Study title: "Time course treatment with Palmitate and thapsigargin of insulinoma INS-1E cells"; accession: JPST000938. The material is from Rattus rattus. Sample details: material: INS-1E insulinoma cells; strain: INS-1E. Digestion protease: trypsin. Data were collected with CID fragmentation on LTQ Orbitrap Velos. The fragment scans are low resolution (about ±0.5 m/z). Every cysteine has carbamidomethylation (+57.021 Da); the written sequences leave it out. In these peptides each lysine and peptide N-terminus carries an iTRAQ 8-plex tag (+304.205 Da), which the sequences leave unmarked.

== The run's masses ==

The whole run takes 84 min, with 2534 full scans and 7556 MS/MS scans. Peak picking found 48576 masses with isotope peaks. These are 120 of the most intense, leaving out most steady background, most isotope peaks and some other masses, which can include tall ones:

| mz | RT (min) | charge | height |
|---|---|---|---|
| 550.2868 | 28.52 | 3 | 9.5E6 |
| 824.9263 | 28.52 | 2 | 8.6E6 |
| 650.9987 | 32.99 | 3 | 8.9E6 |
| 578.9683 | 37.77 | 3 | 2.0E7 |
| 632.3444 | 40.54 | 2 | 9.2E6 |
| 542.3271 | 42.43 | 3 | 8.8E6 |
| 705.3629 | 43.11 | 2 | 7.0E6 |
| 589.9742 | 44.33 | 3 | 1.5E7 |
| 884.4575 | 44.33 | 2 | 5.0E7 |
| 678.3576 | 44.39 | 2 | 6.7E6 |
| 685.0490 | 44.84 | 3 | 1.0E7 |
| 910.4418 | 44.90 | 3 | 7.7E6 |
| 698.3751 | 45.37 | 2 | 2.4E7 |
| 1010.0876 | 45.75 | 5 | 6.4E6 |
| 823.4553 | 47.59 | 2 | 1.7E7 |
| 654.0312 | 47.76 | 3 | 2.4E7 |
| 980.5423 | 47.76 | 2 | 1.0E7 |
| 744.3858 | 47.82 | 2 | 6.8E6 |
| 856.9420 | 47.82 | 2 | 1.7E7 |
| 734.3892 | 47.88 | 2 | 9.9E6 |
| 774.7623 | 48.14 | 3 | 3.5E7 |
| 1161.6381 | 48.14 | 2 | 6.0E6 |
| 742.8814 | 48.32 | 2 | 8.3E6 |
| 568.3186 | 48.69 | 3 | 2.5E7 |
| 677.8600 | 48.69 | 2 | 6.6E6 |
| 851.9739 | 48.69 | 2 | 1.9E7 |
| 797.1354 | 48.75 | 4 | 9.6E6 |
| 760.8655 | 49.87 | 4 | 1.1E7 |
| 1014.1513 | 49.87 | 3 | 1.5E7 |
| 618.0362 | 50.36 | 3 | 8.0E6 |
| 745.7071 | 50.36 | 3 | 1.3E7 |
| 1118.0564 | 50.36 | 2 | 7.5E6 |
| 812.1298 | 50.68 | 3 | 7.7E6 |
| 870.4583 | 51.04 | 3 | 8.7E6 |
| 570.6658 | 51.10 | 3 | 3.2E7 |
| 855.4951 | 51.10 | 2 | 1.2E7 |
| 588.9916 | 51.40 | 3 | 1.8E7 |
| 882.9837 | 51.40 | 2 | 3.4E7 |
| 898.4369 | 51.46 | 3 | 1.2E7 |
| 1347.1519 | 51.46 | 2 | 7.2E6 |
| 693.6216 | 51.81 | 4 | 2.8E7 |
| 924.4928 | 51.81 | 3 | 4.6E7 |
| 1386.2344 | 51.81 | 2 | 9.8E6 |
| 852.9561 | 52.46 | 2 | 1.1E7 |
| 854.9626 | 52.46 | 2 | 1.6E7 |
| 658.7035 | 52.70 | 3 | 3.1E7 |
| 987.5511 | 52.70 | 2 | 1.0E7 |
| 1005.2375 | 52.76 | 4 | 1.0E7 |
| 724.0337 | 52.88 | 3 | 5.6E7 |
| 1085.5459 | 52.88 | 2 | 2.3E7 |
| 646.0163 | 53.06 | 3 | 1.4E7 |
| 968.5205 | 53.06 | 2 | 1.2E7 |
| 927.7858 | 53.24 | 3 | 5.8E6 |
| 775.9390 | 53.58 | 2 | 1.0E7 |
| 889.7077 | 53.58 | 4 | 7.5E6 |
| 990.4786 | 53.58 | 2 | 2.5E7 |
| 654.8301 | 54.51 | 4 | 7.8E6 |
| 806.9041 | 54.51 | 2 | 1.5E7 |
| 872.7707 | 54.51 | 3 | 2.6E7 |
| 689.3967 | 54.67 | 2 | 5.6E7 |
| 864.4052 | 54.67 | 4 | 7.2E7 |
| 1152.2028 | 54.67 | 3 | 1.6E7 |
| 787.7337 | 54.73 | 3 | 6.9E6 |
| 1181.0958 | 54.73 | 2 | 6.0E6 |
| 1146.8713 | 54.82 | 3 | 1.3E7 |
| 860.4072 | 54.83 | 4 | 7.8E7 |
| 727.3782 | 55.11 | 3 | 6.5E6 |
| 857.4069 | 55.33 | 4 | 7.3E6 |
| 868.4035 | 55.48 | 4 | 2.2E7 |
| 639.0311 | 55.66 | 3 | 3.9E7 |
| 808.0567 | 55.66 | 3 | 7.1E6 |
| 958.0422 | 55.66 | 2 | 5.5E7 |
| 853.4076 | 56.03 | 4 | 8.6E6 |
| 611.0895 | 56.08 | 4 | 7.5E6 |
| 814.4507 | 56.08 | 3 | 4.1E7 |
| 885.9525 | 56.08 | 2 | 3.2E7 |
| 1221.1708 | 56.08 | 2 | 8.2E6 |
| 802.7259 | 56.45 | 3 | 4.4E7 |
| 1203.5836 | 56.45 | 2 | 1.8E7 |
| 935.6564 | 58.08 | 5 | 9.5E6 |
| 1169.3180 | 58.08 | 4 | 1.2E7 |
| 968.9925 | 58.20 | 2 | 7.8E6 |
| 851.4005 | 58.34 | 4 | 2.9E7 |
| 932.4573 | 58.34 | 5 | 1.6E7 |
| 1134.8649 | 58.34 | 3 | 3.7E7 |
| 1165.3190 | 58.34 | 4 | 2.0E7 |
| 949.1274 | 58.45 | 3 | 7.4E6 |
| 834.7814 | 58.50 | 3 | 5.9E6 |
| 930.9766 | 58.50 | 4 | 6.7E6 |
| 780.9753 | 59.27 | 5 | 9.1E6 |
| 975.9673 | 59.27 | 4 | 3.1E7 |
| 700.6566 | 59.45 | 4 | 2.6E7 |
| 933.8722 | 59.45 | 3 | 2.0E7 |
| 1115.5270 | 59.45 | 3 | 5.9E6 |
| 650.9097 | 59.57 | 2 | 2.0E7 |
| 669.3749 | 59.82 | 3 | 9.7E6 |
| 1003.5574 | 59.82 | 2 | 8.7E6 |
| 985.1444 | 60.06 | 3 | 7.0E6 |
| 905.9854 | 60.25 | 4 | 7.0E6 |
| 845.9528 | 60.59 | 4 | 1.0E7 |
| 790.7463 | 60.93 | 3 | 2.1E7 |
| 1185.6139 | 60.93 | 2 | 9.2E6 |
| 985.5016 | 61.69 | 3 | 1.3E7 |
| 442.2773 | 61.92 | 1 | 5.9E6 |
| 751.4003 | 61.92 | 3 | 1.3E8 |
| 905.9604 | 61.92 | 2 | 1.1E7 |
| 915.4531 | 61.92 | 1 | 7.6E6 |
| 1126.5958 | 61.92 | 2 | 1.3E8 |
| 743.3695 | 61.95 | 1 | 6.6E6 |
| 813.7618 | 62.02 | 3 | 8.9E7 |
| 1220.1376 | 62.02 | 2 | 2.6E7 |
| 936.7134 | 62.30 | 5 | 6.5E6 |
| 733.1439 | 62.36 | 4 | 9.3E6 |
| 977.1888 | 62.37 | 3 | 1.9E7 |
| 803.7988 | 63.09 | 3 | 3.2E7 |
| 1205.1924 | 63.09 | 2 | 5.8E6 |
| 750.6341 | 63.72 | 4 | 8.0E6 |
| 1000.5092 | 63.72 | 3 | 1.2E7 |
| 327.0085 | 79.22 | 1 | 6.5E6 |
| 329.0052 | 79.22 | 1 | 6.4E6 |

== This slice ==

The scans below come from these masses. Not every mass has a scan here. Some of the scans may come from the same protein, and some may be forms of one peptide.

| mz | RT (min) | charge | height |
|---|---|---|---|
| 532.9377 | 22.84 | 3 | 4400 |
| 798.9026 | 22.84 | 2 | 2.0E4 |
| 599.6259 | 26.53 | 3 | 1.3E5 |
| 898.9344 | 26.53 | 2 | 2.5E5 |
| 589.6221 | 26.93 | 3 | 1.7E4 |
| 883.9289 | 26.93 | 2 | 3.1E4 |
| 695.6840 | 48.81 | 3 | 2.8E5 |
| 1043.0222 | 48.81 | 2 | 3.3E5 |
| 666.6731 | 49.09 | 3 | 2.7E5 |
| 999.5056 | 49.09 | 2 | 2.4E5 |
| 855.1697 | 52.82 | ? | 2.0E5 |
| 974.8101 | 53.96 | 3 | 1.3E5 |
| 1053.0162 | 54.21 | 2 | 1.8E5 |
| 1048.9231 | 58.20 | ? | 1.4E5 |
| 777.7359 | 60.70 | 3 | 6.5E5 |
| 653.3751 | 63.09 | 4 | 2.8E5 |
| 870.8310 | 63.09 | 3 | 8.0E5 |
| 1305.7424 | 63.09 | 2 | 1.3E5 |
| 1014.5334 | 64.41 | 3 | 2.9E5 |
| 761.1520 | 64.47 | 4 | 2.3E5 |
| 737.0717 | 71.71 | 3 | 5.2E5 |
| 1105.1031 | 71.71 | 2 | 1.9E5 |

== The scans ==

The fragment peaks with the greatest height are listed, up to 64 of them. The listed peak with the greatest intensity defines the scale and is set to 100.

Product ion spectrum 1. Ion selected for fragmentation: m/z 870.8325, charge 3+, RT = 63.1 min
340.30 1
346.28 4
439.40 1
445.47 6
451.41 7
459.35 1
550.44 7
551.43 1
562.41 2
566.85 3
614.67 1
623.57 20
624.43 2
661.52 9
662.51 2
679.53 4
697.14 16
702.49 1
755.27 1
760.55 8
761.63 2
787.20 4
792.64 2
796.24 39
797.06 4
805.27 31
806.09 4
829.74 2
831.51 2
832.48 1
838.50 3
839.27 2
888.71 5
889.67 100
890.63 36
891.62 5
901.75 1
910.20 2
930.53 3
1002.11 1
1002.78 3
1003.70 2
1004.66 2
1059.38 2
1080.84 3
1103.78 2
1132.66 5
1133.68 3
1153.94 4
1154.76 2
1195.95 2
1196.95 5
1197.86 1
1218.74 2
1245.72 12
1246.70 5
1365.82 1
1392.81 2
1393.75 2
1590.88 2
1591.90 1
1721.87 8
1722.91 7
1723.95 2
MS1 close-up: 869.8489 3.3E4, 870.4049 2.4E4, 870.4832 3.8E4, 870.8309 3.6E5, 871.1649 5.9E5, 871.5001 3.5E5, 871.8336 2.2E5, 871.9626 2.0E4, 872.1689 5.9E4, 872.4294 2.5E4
Peak annotations:
| m/z | ion |
|---|---|
| 451.41 | y1 +K |
| 550.44 | y2 +V |
| 679.53 | y3 +E |
| 889.67 | y5 +PL |
| 1002.78 | y6 +L |
| 1103.78 | y7 +T |
| 1218.74 | y8 +D |
| 1365.82 | y9 +F |
| 562.41 | b3 +SGL |
| 661.52 | b4 +V |
| 760.55 | b5 +V |
| 1132.66 | b8 +EDQ |
| 566.85 | b8^2 |
| 1245.72 | b9 +L |
| 623.57 | b9^2 |
| 1392.81 | b10 +F |
| 697.14 | b10^2 |
| 805.27 | b12^2 +DT |
| 1080.84 | b17^2 |
| 1590.88 | b12-H2O |
| 796.24 | b12-H2O^2 |
| 1721.87 | b13 or y12 |
| 551.43 | y2 isotope |
| 662.51 | b4 isotope |
| 761.63 | b5 isotope |
| 890.63 | y5 isotope |
| 1003.70 | y6 isotope |
| 1133.68 | b8 isotope |
| 1246.70 | b9 isotope |
| 1393.75 | b10 isotope |
Best match: SGLVVEDQLFDTLPLEVK (99%)

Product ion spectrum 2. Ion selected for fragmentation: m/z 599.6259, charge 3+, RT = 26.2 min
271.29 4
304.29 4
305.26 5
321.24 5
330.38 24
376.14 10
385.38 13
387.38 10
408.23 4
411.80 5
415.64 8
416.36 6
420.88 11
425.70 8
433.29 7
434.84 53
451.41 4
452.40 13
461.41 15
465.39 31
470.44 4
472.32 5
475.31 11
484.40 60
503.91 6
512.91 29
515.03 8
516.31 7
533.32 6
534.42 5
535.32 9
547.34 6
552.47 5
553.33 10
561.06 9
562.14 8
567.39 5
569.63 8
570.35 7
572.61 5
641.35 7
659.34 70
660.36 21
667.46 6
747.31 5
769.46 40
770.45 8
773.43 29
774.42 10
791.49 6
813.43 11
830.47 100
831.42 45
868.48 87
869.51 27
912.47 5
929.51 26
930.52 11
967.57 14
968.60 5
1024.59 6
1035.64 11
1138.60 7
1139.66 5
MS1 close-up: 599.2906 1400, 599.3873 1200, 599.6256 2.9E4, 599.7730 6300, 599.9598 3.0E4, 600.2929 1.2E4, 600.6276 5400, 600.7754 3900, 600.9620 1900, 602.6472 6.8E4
Peak annotations:
| m/z | ion |
|---|---|
| 304.29 | y2 +ER |
| 433.29 | y3 +E |
| 659.34 | y5 +PE |
| 330.38 | y5^2 |
| 773.43 | y6 +N |
| 387.38 | y6^2 |
| 830.47 | y7 +G |
| 929.51 | y8 +V |
| 465.39 | y8^2 |
| 515.03 | y9^2 +V |
| 553.33 | b2 +TM[Oxidation] |
| 769.46 | b4 +TD |
| 385.38 | b4^2 |
| 868.48 | b5 +V |
| 434.84 | b5^2 |
| 967.57 | b6 +V |
| 484.40 | b6^2 |
| 1024.59 | b7 +G |
| 512.91 | b7^2 |
| 1138.60 | b8 +N |
| 641.35 | y5-H2O |
| 813.43 | y7-NH3 |
| 912.47 | y8-NH3 |
| 535.32 | b2-H2O |
| 475.31 | b6-H2O^2 |
| 503.91 | b7-H2O^2 |
| 561.06 | b8-H2O^2 |
| 660.36 | y5 isotope |
| 770.45 | b4 isotope |
| 774.42 | y6 isotope |
| 831.42 | y7 isotope |
| 869.51 | b5 isotope |
| 930.52 | y8 isotope |
| 968.60 | b6 isotope |
| 1139.66 | b8 isotope |
Best match: TM[Oxidation]TDVVGNPEEER (99%)

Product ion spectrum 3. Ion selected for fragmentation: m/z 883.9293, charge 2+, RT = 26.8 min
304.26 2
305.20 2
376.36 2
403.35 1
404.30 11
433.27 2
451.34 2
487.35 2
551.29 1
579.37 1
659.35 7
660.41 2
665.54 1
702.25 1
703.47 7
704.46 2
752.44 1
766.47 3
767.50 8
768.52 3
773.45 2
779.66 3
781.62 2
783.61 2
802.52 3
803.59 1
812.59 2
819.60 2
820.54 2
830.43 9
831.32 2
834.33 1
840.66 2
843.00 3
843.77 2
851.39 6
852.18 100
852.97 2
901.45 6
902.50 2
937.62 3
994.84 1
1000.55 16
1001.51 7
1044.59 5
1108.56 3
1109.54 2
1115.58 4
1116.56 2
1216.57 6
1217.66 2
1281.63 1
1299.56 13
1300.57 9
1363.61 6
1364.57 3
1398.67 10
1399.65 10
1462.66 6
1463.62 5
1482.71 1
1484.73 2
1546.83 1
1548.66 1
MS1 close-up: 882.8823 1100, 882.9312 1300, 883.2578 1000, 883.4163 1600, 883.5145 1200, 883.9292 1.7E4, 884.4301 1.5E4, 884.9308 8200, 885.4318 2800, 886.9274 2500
Peak annotations:
| m/z | ion |
|---|---|
| 304.26 | y2 +ER |
| 433.27 | y3 +E |
| 659.35 | y5 +PE |
| 830.43 | y7 +GN |
| 901.45 | y8 +A |
| 1000.55 | y9 +V |
| 1115.58 | y10 +D |
| 1216.57 | y11 +T |
| 1363.61 | y12 +M[Oxidation] |
| 404.30 | b1 +V |
| 767.50 | b4 +M[Oxidation]TD |
| 937.62 | b6 +VA |
| 1108.56 | b8 +GN |
| 376.36 | a1 |
| 660.41 | y5 isotope |
| 768.52 | b4 isotope |
| 831.32 | y7 isotope |
| 902.50 | y8 isotope |
| 1001.51 | y9 isotope |
| 1109.54 | b8 isotope |
| 1116.56 | y10 isotope |
| 1217.66 | y11 isotope |
| 1364.57 | y12 isotope |
Best match: VM[Oxidation]TDVAGNPEEER (99%)

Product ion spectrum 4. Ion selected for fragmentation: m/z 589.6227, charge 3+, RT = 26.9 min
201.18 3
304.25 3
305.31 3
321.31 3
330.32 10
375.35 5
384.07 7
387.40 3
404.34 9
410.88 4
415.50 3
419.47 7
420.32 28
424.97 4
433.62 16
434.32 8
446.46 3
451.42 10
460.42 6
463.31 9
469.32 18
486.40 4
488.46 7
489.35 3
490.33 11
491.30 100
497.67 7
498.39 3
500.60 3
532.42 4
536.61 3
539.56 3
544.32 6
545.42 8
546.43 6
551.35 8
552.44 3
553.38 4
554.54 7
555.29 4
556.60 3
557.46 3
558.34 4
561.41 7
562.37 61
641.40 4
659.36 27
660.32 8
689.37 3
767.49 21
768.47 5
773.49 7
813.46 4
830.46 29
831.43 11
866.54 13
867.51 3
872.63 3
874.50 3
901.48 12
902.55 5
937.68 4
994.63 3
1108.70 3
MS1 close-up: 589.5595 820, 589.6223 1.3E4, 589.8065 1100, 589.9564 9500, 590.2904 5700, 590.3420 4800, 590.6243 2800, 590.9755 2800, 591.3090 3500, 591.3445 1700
The same neutral mass as scan 3, in a different charge state and at about the same time. Recurring here: that scan's b1, b4, b6, b8, y2, y5, y7 and y8.
Peak annotations:
| m/z | ion |
|---|---|
| 304.25 | y2 +ER |
| 562.37 | y4 +EE |
| 659.36 | y5 +P |
| 330.32 | y5^2 |
| 773.49 | y6 +N |
| 387.40 | y6^2 |
| 830.46 | y7 +G |
| 901.48 | y8 +A |
| 451.42 | y8^2 |
| 558.34 | y10^2 +DV |
| 404.34 | b1 +V |
| 551.35 | b2 +M[Oxidation] |
| 767.49 | b4 +TD |
| 866.54 | b5 +V |
| 937.68 | b6 +A |
| 469.32 | b6^2 |
| 994.63 | b7 +G |
| 1108.70 | b8 +N |
| 544.32 | y4-H2O |
| 641.40 | y5-H2O |
| 813.46 | y7-NH3 |
| 552.44 | b2 isotope |
| 660.32 | y5 isotope |
| 768.47 | b4 isotope |
| 831.43 | y7 isotope |
| 867.51 | b5 isotope |
| 902.55 | y8 isotope |
Best match: VM[Oxidation]TDVAGNPEEER (99%)

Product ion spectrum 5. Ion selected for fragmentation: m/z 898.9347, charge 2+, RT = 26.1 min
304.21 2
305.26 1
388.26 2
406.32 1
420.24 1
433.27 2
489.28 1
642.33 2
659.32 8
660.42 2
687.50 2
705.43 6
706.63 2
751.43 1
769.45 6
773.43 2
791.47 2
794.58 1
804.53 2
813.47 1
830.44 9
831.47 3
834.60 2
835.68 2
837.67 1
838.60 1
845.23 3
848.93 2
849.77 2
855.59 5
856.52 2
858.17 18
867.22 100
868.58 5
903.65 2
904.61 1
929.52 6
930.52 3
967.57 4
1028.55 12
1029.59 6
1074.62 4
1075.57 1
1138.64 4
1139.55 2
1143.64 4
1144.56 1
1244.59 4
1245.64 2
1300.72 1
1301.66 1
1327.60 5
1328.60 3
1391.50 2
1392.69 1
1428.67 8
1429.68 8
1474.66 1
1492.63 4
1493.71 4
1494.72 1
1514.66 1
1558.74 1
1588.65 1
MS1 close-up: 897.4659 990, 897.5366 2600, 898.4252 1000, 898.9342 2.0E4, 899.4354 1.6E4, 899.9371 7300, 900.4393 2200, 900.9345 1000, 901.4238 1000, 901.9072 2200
Same neutral mass as scan 2, at another charge and at about the same time. Recurring here: scan 2's b5, b6, b8, y2, y3, y5, y7 and y8.
Peak annotations:
| m/z | ion |
|---|---|
| 304.21 | y2 +ER |
| 433.27 | y3 +E |
| 659.32 | y5 +PE |
| 830.44 | y7 +GN |
| 929.52 | y8 +V |
| 1028.55 | y9 +V |
| 1143.64 | y10 +D |
| 1244.59 | y11 +T |
| 769.45 | b4 |
| 868.58 | b5 +V |
| 967.57 | b6 +V |
| 1138.64 | b8 +GN |
| 1493.71 | b11 +PEE |
| 660.42 | y5 isotope |
| 831.47 | y7 isotope |
| 930.52 | y8 isotope |
| 1029.59 | y9 isotope |
| 1139.55 | b8 isotope |
| 1144.56 | y10 isotope |
| 1245.64 | y11 isotope |
| 1494.72 | b11 isotope |
Best match: TM[Oxidation]TDVVGNPEEER (99%)

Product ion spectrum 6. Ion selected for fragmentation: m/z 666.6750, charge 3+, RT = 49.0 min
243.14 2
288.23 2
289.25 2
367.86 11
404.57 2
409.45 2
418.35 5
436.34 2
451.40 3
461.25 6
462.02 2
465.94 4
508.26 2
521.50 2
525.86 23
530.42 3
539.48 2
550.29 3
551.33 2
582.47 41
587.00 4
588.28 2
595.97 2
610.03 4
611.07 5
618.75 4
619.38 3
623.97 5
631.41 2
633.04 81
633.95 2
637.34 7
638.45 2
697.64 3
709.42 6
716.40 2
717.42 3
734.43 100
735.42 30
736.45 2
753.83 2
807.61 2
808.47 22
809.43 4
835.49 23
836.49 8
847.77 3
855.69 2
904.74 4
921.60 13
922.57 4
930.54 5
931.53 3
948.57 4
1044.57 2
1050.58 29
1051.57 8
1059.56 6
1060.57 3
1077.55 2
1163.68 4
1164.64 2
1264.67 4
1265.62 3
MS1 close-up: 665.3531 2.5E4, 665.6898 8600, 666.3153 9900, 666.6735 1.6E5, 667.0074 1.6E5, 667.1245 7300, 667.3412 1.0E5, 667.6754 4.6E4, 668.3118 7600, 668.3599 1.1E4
Peak annotations:
| m/z | ion |
|---|---|
| 436.34 | y3 +FNR |
| 550.29 | y4 +N |
| 637.34 | y5 +S |
| 734.43 | y6 +P |
| 367.86 | y6^2 |
| 835.49 | y7 +T |
| 948.57 | y8 +L |
| 1077.55 | y9 +E |
| 539.48 | y9^2 |
| 595.97 | y10^2 +I |
| 709.42 | b4 |
| 808.47 | b5 +V |
| 921.60 | b6 +I |
| 1050.58 | b7 +E |
| 525.86 | b7^2 |
| 1163.68 | b8 +L |
| 582.47 | b8^2 |
| 1264.67 | b9 +T |
| 633.04 | b9^2 |
| 855.69 | b13^2 |
| 619.38 | y5-H2O |
| 717.42 | y6-NH3 |
| 930.54 | y8-H2O |
| 1059.56 | y9-H2O |
| 623.97 | b9-H2O^2 |
| 451.40 | a2 |
| 638.45 | y5 isotope |
| 735.42 | y6 isotope |
| 809.43 | b5 isotope |
| 836.49 | y7 isotope |
| 922.57 | b6 isotope |
| 1051.57 | b7 isotope |
| 1164.64 | b8 isotope |
| 1265.62 | b9 isotope |
Best match: SSDDVIELTPSNFNR (99%)

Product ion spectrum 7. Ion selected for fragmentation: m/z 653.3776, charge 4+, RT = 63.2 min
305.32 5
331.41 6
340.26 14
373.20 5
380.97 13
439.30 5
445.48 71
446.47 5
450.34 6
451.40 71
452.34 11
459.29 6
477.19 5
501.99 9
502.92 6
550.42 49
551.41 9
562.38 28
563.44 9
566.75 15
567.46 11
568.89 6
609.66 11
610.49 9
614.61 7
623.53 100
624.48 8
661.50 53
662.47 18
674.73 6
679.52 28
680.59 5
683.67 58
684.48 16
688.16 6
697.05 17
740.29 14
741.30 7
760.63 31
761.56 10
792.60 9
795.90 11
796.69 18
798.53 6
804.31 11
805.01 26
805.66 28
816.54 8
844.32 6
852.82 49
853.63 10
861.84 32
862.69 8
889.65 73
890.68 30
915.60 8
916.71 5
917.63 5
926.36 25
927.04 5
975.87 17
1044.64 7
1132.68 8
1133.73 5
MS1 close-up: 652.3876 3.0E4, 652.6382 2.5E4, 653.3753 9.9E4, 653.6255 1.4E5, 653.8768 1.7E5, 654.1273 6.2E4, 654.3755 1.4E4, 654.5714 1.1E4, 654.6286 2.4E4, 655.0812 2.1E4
The same neutral mass as scan 1, at another charge and at about the same time. Recurring here: scan 1's b5, b8, b9^2, b10^2, b12^2, y1, y2 and y3.
Peak annotations:
| m/z | ion |
|---|---|
| 451.40 | y1 +K |
| 550.42 | y2 +V |
| 679.52 | y3 +E |
| 340.26 | y3^2 |
| 792.60 | y4 +L |
| 501.99 | y6^2 +LP |
| 683.67 | y9^2 +FDT |
| 740.29 | y10^2 +L |
| 804.31 | y11^2 +Q |
| 926.36 | y13^2 +ED |
| 975.87 | y14^2 +V |
| 562.38 | b3 +SGL |
| 661.50 | b4 +V |
| 760.63 | b5 +V |
| 380.97 | b5^2 |
| 1132.68 | b8 +EDQ |
| 623.53 | b9^2 +L |
| 697.05 | b10^2 +F |
| 805.01 | b12^2 +DT |
| 614.61 | b9-H2O^2 |
| 445.48 | y5^2 or b6^2 |
| 852.82 | b13-H2O^2 or y12-H2O^2 |
| 861.84 | y12^2 or b13^2 |
| 889.65 | y5 or b6 |
| 452.34 | y1 isotope |
| 551.41 | y2 isotope |
| 563.44 | b3 isotope |
| 680.59 | y3 isotope |
| 761.56 | b5 isotope |
| 1133.73 | b8 isotope |
Best match: SGLVVEDQLFDTLPLEVK (99%)

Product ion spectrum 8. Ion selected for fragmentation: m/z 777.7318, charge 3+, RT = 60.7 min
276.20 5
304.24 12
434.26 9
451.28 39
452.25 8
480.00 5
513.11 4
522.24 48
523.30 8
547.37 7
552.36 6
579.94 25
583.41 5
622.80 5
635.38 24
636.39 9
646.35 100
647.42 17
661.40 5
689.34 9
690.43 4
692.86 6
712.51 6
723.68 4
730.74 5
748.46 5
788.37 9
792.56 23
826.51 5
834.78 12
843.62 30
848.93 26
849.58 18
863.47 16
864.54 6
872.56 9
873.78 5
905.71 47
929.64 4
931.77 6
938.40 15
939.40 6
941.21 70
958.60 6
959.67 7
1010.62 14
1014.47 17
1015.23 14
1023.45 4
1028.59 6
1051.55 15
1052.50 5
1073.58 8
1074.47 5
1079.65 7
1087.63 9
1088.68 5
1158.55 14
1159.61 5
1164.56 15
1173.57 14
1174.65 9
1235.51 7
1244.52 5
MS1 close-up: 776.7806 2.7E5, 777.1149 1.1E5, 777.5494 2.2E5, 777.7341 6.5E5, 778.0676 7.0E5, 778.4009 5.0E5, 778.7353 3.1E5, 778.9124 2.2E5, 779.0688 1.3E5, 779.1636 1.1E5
Peak annotations:
| m/z | ion |
|---|---|
| 304.24 | y2 +ER |
| 451.28 | y3 +F |
| 522.24 | y4 +A |
| 635.38 | y5 +L |
| 748.46 | y6 +L |
| 863.47 | y7 +D |
| 1010.62 | y8 +M[Oxidation] |
| 1173.57 | y9 +Y |
| 1244.52 | y10 +A |
| 622.80 | y10^2 |
| 843.62 | y14^2 |
| 434.26 | b1 +E |
| 547.37 | b2 +L |
| 646.35 | b3 +V |
| 872.56 | b5 +PE |
| 959.67 | b6 +S |
| 1087.63 | b7 +Q |
| 1158.55 | b8 +A |
| 579.94 | b8^2 |
| 661.40 | b9^2 +Y |
| 792.56 | b11^2 +M[Oxidation]D |
| 848.93 | b12^2 +L |
| 905.71 | b13^2 +L |
| 941.21 | b14^2 +A |
| 1014.47 | b15^2 +F |
| 452.25 | y3 isotope |
| 523.30 | y4 isotope |
| 636.39 | y5 isotope |
| 647.42 | b3 isotope |
| 864.54 | y7 isotope |
| 1088.68 | b7 isotope |
| 1159.61 | b8 isotope |
| 1174.65 | y9 isotope |
Best match: ELVPESQAYM[Oxidation]DLLAFER (99%)

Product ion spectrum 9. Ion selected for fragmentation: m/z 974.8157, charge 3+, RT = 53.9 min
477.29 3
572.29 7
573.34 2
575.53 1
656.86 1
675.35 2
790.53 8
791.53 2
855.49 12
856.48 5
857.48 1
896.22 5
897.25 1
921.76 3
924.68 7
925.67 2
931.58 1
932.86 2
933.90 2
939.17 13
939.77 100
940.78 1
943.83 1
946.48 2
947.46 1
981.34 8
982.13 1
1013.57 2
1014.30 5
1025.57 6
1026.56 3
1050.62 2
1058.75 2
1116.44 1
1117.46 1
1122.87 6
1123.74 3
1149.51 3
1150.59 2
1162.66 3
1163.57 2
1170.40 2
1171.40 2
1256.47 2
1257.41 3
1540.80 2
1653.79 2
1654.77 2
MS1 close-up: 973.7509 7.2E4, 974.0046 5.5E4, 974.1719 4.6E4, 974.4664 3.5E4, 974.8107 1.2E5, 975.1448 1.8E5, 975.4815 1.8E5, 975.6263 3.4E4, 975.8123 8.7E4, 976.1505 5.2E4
Peak annotations: no ion series assigned
Best match: not identified

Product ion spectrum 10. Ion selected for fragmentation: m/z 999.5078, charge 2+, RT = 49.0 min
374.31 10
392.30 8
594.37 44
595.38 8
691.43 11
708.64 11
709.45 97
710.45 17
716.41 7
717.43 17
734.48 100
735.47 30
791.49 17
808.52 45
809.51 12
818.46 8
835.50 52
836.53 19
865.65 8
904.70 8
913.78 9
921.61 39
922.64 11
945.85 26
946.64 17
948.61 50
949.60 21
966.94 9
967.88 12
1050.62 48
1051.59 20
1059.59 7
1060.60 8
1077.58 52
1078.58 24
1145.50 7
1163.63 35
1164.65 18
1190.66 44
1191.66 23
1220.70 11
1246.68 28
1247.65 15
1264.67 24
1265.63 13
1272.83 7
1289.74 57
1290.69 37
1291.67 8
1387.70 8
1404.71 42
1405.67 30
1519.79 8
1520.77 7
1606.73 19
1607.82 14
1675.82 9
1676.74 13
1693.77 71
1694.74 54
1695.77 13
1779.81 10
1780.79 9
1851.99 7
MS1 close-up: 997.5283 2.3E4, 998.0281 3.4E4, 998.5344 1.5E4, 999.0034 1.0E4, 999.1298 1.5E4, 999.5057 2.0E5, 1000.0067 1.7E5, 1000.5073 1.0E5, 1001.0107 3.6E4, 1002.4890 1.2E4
The same neutral mass as scan 6, in a different charge state and at about the same time. The peaks in common include scan 6's b6, b7, b8, b9, y6, y7, y8 and y9.
Peak annotations:
| m/z | ion |
|---|---|
| 734.48 | y6 |
| 835.50 | y7 +T |
| 948.61 | y8 +L |
| 1077.58 | y9 +E |
| 1190.66 | y10 +I |
| 1289.74 | y11 +V |
| 1404.71 | y12 +D |
| 1519.79 | y13 +D |
| 1606.73 | y14 +S |
| 392.30 | b1 +S |
| 594.37 | b3 +SD |
| 709.45 | b4 +D |
| 808.52 | b5 +V |
| 921.61 | b6 +I |
| 1050.62 | b7 +E |
| 1163.63 | b8 +L |
| 1264.67 | b9 +T |
| 716.41 | y6-H2O |
| 717.43 | y6-NH3 |
| 818.46 | y7-NH3 |
| 1059.59 | y9-H2O |
| 1060.60 | y9-NH3 |
| 1272.83 | y11-NH3 |
| 1387.70 | y12-NH3 |
| 691.43 | b4-H2O |
| 791.49 | b5-NH3 |
| 1246.68 | b9-H2O |
| 595.38 | b3 isotope |
| 710.45 | b4 isotope |
| 735.47 | y6 isotope |
| 809.51 | b5 isotope |
| 836.53 | y7 isotope |
| 922.64 | b6 isotope |
| 949.60 | y8 isotope |
| 1051.59 | b7 isotope |
| 1078.58 | y9 isotope |
| 1164.65 | b8 isotope |
| 1191.66 | y10 isotope |
| 1247.65 | b9-H2O isotope |
| 1265.63 | b9 isotope |
| 1290.69 | y11 isotope |
| 1405.67 | y12 isotope |
| 1520.77 | y13 isotope |
| 1607.82 | y14 isotope |
Best match: SSDDVIELTPSNFNR (99%)

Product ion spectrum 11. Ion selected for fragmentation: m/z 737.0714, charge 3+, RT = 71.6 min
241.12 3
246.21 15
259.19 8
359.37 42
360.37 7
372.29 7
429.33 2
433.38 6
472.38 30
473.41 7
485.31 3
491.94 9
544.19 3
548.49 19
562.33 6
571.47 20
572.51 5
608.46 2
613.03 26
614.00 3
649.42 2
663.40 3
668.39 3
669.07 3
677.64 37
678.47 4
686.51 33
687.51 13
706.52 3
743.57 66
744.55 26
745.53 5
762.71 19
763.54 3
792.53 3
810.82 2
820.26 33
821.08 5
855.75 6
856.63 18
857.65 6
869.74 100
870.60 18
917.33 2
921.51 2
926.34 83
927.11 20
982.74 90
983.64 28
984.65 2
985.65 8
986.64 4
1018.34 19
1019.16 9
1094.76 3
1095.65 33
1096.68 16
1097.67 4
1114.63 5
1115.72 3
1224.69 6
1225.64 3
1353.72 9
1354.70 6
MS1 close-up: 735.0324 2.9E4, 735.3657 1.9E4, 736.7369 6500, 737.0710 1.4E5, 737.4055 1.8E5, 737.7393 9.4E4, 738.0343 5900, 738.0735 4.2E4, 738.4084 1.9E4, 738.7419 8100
Peak annotations:
| m/z | ion |
|---|---|
| 246.21 | y2 +AR |
| 359.37 | y3 +L |
| 472.38 | y4 +L |
| 571.47 | y5 +V |
| 686.51 | y6 +D |
| 743.57 | y7 +G |
| 372.29 | y7^2 |
| 856.63 | y8 +I |
| 985.65 | y9 +E |
| 1114.63 | y10 +E |
| 433.38 | b1 +Q |
| 562.33 | b2 +E |
| 649.42 | b3 +S |
| 706.52 | b4 +G |
| 491.94 | b6^2 +YL |
| 1095.65 | b7 +I |
| 548.49 | b7^2 |
| 1224.69 | b8 +E |
| 613.03 | b8^2 |
| 1353.72 | b9 +E |
| 677.64 | b9^2 |
| 762.71 | b11^2 +IG |
| 820.26 | b12^2 +D |
| 869.74 | b13^2 +V |
| 926.34 | b14^2 +L |
| 982.74 | b15^2 +L |
| 1018.34 | b16^2 +A |
| 360.37 | y3 isotope |
| 473.41 | y4 isotope |
| 572.51 | y5 isotope |
| 687.51 | y6 isotope |
| 744.55 | y7 isotope |
| 857.65 | y8 isotope |
| 986.64 | y9 isotope |
| 1096.68 | b7 isotope |
| 1115.72 | y10 isotope |
| 1225.64 | b8 isotope |
| 1354.70 | b9 isotope |
Best match: QESGYLIEEIGDVLLAR (99%)

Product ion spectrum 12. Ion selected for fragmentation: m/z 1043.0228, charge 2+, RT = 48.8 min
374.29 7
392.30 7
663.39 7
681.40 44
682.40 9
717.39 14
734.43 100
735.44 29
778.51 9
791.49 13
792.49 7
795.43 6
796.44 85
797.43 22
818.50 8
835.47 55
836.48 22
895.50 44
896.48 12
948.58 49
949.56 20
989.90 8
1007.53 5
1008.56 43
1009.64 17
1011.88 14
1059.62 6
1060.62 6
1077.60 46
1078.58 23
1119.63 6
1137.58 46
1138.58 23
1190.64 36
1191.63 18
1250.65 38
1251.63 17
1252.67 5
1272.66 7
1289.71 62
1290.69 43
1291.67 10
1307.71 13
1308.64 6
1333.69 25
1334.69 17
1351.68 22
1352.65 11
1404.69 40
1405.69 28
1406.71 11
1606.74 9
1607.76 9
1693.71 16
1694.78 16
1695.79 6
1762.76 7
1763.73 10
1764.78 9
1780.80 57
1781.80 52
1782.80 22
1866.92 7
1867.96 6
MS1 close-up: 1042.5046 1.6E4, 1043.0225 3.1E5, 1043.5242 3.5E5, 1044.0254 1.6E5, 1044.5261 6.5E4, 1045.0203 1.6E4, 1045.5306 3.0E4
Against scan 6, the neutral mass is about 87.03 Da heavier. The peaks in common include that scan's y6, y7, y8 and y9. Moved by the same mass: scan 6's b4 to 796.44 (b5 here), b5 to 895.50 (b6 here), b6 to 1008.56 (b7 here), b7 to 1137.58 (b8 here), b8 to 1250.65 (b9 here).
Peak annotations:
| m/z | ion |
|---|---|
| 734.43 | y6 |
| 835.47 | y7 +T |
| 948.58 | y8 +L |
| 1077.60 | y9 +E |
| 1190.64 | y10 +I |
| 1289.71 | y11 +V |
| 1404.69 | y12 +D |
| 1606.74 | y14 +SD |
| 1693.71 | y15 +S |
| 392.30 | b1 +S |
| 681.40 | b4 +SSD |
| 796.44 | b5 +D |
| 895.50 | b6 +V |
| 1008.56 | b7 +I |
| 1137.58 | b8 +E |
| 1250.65 | b9 +L |
| 1351.68 | b10 +T |
| 717.39 | y6-NH3 |
| 818.50 | y7-NH3 |
| 1059.62 | y9-H2O |
| 1060.62 | y9-NH3 |
| 1272.66 | y11-NH3 |
| 663.39 | b4-H2O |
| 778.51 | b5-H2O |
| 1119.63 | b8-H2O |
| 1333.69 | b10-H2O |
| 682.40 | b4 isotope |
| 735.44 | y6 isotope |
| 797.43 | b5 isotope |
| 836.48 | y7 isotope |
| 896.48 | b6 isotope |
| 949.56 | y8 isotope |
| 1009.64 | b7 isotope |
| 1078.58 | y9 isotope |
| 1138.58 | b8 isotope |
| 1191.63 | y10 isotope |
| 1251.63 | b9 isotope |
| 1290.69 | y11 isotope |
| 1334.69 | b10-H2O isotope |
| 1352.65 | b10 isotope |
| 1405.69 | y12 isotope |
| 1607.76 | y14 isotope |
| 1694.78 | y15 isotope |
Best match: SSSDDVIELTPSNFNR (99%)

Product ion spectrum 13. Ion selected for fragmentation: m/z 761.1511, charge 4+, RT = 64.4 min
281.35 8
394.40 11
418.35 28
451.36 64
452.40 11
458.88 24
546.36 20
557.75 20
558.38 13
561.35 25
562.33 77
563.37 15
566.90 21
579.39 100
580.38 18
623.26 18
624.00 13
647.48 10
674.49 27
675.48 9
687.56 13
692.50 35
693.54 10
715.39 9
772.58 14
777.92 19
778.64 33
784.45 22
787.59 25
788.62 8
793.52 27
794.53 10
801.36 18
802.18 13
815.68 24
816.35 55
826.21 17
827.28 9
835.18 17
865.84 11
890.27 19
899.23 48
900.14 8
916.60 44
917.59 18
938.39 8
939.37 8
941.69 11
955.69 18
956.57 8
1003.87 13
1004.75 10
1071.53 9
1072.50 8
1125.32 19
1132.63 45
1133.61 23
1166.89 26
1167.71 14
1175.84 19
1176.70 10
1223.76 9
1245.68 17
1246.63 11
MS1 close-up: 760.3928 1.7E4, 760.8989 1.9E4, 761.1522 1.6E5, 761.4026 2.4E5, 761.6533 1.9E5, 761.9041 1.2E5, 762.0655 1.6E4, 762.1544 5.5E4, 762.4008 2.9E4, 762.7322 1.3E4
Peak annotations:
| m/z | ion |
|---|---|
| 451.36 | y1 +K |
| 579.39 | y2 +Q |
| 692.50 | y3 +L |
| 793.52 | y4 +T |
| 835.18 | y11^2 |
| 899.23 | y12^2 +Q |
| 955.69 | y13^2 +L |
| 418.35 | b1 +I |
| 546.36 | b2 +Q |
| 674.49 | b3 +Q |
| 787.59 | b4 +L |
| 916.60 | b5 +E |
| 1132.63 | b7 +SE |
| 1245.68 | b8 +L |
| 1125.32 | b16^2 |
| 1175.84 | b17^2 or y17-H2O^2 |
| 452.40 | y1 isotope |
| 580.38 | y2 isotope |
| 693.54 | y3 isotope |
| 788.62 | b4 isotope |
| 794.53 | y4 isotope |
| 917.59 | b5 isotope |
| 1133.61 | b7 isotope |
| 1246.63 | b8 isotope |
Best match: IQQLESELQDLEM[Oxidation]ENQTLQK (99%)

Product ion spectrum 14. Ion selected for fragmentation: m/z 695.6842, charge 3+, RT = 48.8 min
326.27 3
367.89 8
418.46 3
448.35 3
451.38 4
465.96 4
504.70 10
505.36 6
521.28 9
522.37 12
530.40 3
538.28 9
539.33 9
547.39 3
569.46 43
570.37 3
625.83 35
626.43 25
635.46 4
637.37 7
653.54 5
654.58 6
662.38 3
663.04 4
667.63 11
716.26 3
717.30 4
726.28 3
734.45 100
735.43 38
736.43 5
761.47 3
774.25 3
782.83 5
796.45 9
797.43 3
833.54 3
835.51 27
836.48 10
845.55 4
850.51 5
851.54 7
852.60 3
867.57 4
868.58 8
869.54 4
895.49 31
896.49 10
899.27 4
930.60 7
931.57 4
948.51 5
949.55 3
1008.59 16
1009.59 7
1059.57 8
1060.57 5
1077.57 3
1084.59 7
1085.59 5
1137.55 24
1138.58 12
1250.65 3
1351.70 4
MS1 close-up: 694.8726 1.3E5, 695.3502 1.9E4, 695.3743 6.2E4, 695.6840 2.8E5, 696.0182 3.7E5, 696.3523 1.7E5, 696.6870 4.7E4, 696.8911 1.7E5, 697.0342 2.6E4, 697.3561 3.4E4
The same neutral mass as scan 12, in a different charge state and at about the same time. Recurring here: that scan's b7, b8, b9, b10, y6, y7, y8 and y9.
Peak annotations:
| m/z | ion |
|---|---|
| 637.37 | y5 |
| 734.45 | y6 +P |
| 367.89 | y6^2 |
| 835.51 | y7 +T |
| 948.51 | y8 +L |
| 1077.57 | y9 +E |
| 796.45 | b5 |
| 895.49 | b6 +V |
| 1008.59 | b7 +I |
| 1137.55 | b8 +E |
| 569.46 | b8^2 |
| 1250.65 | b9 +L |
| 625.83 | b9^2 |
| 1351.70 | b10 +T |
| 1059.57 | y9-H2O |
| 667.63 | b10-H2O^2 |
| 451.38 | a2 |
| 538.28 | a3 |
| 735.43 | y6 isotope |
| 797.43 | b5 isotope |
| 836.48 | y7 isotope |
| 896.49 | b6 isotope |
| 949.55 | y8 isotope |
| 1009.59 | b7 isotope |
| 1138.58 | b8 isotope |
Best match: SSSDDVIELTPSNFNR (90%)

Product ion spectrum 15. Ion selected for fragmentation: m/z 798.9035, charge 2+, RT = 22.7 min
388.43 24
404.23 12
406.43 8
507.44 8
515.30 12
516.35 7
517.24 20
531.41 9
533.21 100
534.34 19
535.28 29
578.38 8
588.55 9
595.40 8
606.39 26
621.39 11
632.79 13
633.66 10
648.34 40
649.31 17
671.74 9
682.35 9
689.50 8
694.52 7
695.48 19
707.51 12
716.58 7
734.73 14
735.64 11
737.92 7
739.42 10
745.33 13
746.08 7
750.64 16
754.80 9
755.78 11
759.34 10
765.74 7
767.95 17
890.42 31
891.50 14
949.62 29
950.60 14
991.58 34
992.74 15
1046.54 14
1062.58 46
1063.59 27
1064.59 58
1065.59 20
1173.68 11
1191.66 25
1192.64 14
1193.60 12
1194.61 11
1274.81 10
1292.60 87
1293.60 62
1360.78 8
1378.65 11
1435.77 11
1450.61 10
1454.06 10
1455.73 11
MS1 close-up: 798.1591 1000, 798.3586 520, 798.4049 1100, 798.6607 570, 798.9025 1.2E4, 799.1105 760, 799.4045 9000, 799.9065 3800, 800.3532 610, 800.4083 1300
Peak annotations:
| m/z | ion |
|---|---|
| 404.23 | y3 +QTR |
| 533.21 | y4 +E |
| 648.34 | y5 +D |
| 890.42 | y7 +LE |
| 991.58 | y8 +T |
| 1062.58 | y9 +A |
| 1191.66 | y10 +E |
| 406.43 | b1 +T |
| 535.28 | b2 +E |
| 606.39 | b3 +A |
| 707.51 | b4 +T |
| 949.62 | b6 +LE |
| 1064.59 | b7 +D |
| 515.30 | y4-H2O |
| 759.34 | y6-H2O |
| 517.24 | b2-H2O |
| 689.50 | b4-H2O |
| 1046.54 | b7-H2O |
| 507.44 | a2 |
| 578.38 | a3 |
| 534.34 | y4 isotope |
| 649.31 | y5 isotope |
| 891.50 | y7 isotope |
| 950.60 | b6 isotope |
| 992.74 | y8 isotope |
| 1063.59 | y9 isotope |
| 1065.59 | b7 isotope |
| 1192.64 | y10 isotope |
Best match: TEATLEDEQTR (99%)

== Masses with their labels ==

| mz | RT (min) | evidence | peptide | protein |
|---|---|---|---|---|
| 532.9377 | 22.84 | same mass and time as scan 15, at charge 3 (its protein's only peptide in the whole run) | TEATLEDEQTR | Rrbp1 (rests on one peptide) |
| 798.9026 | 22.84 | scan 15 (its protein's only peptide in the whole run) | TEATLEDEQTR | Rrbp1 (rests on one peptide) |
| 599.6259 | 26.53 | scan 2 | TM[Oxidation]TDVVGNPEEER | Smarcd1 |
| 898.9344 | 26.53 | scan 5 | TM[Oxidation]TDVVGNPEEER | Smarcd1 |
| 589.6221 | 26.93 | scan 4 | VM[Oxidation]TDVAGNPEEER | a variant or close relative of Smarcd1 |
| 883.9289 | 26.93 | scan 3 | VM[Oxidation]TDVAGNPEEER | a variant or close relative of Smarcd1 |
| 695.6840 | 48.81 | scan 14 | SSSDDVIELTPSNFNR | Pdia6 |
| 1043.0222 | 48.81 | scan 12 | SSSDDVIELTPSNFNR | Pdia6 |
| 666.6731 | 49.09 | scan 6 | SSDDVIELTPSNFNR | Pdia6 |
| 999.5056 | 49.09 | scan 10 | SSDDVIELTPSNFNR | Pdia6 |
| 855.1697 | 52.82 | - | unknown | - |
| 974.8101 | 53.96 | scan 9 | unknown | - |
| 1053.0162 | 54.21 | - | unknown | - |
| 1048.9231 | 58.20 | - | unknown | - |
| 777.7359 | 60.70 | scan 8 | ELVPESQAYM[Oxidation]DLLAFER | Smarcd1 |
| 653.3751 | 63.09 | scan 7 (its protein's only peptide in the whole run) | SGLVVEDQLFDTLPLEVK | Lrrc8d (rests on one peptide) |
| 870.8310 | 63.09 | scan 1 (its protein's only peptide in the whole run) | SGLVVEDQLFDTLPLEVK | Lrrc8d (rests on one peptide) |
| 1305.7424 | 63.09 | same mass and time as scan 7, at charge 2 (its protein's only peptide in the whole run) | SGLVVEDQLFDTLPLEVK | Lrrc8d (rests on one peptide) |
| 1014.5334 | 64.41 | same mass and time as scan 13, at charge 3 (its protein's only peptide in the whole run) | IQQLESELQDLEM[Oxidation]ENQTLQK | Ccdc88a (rests on one peptide) |
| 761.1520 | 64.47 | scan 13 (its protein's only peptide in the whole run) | IQQLESELQDLEM[Oxidation]ENQTLQK | Ccdc88a (rests on one peptide) |
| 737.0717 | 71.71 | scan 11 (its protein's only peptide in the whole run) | QESGYLIEEIGDVLLAR | Arhgef1 (rests on one peptide) |
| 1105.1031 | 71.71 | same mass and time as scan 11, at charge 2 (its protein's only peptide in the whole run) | QESGYLIEEIGDVLLAR | Arhgef1 (rests on one peptide) |

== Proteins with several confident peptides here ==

- Scans 2, 3, 4, 5 and 8: 3 peptides of SWI/SNF related, matrix associated, actin dependent regulator of chromatin, subfamily d, member 1 (Smarcd1, D3ZBS9, Rattus norvegicus) or of its close relatives.
- Scans 6, 10, 12 and 14: 2 peptides of Protein disulfide-isomerase A6 (Pdia6, Q63081, Rattus norvegicus). These scans cover residues 22-37 of its 440 residues.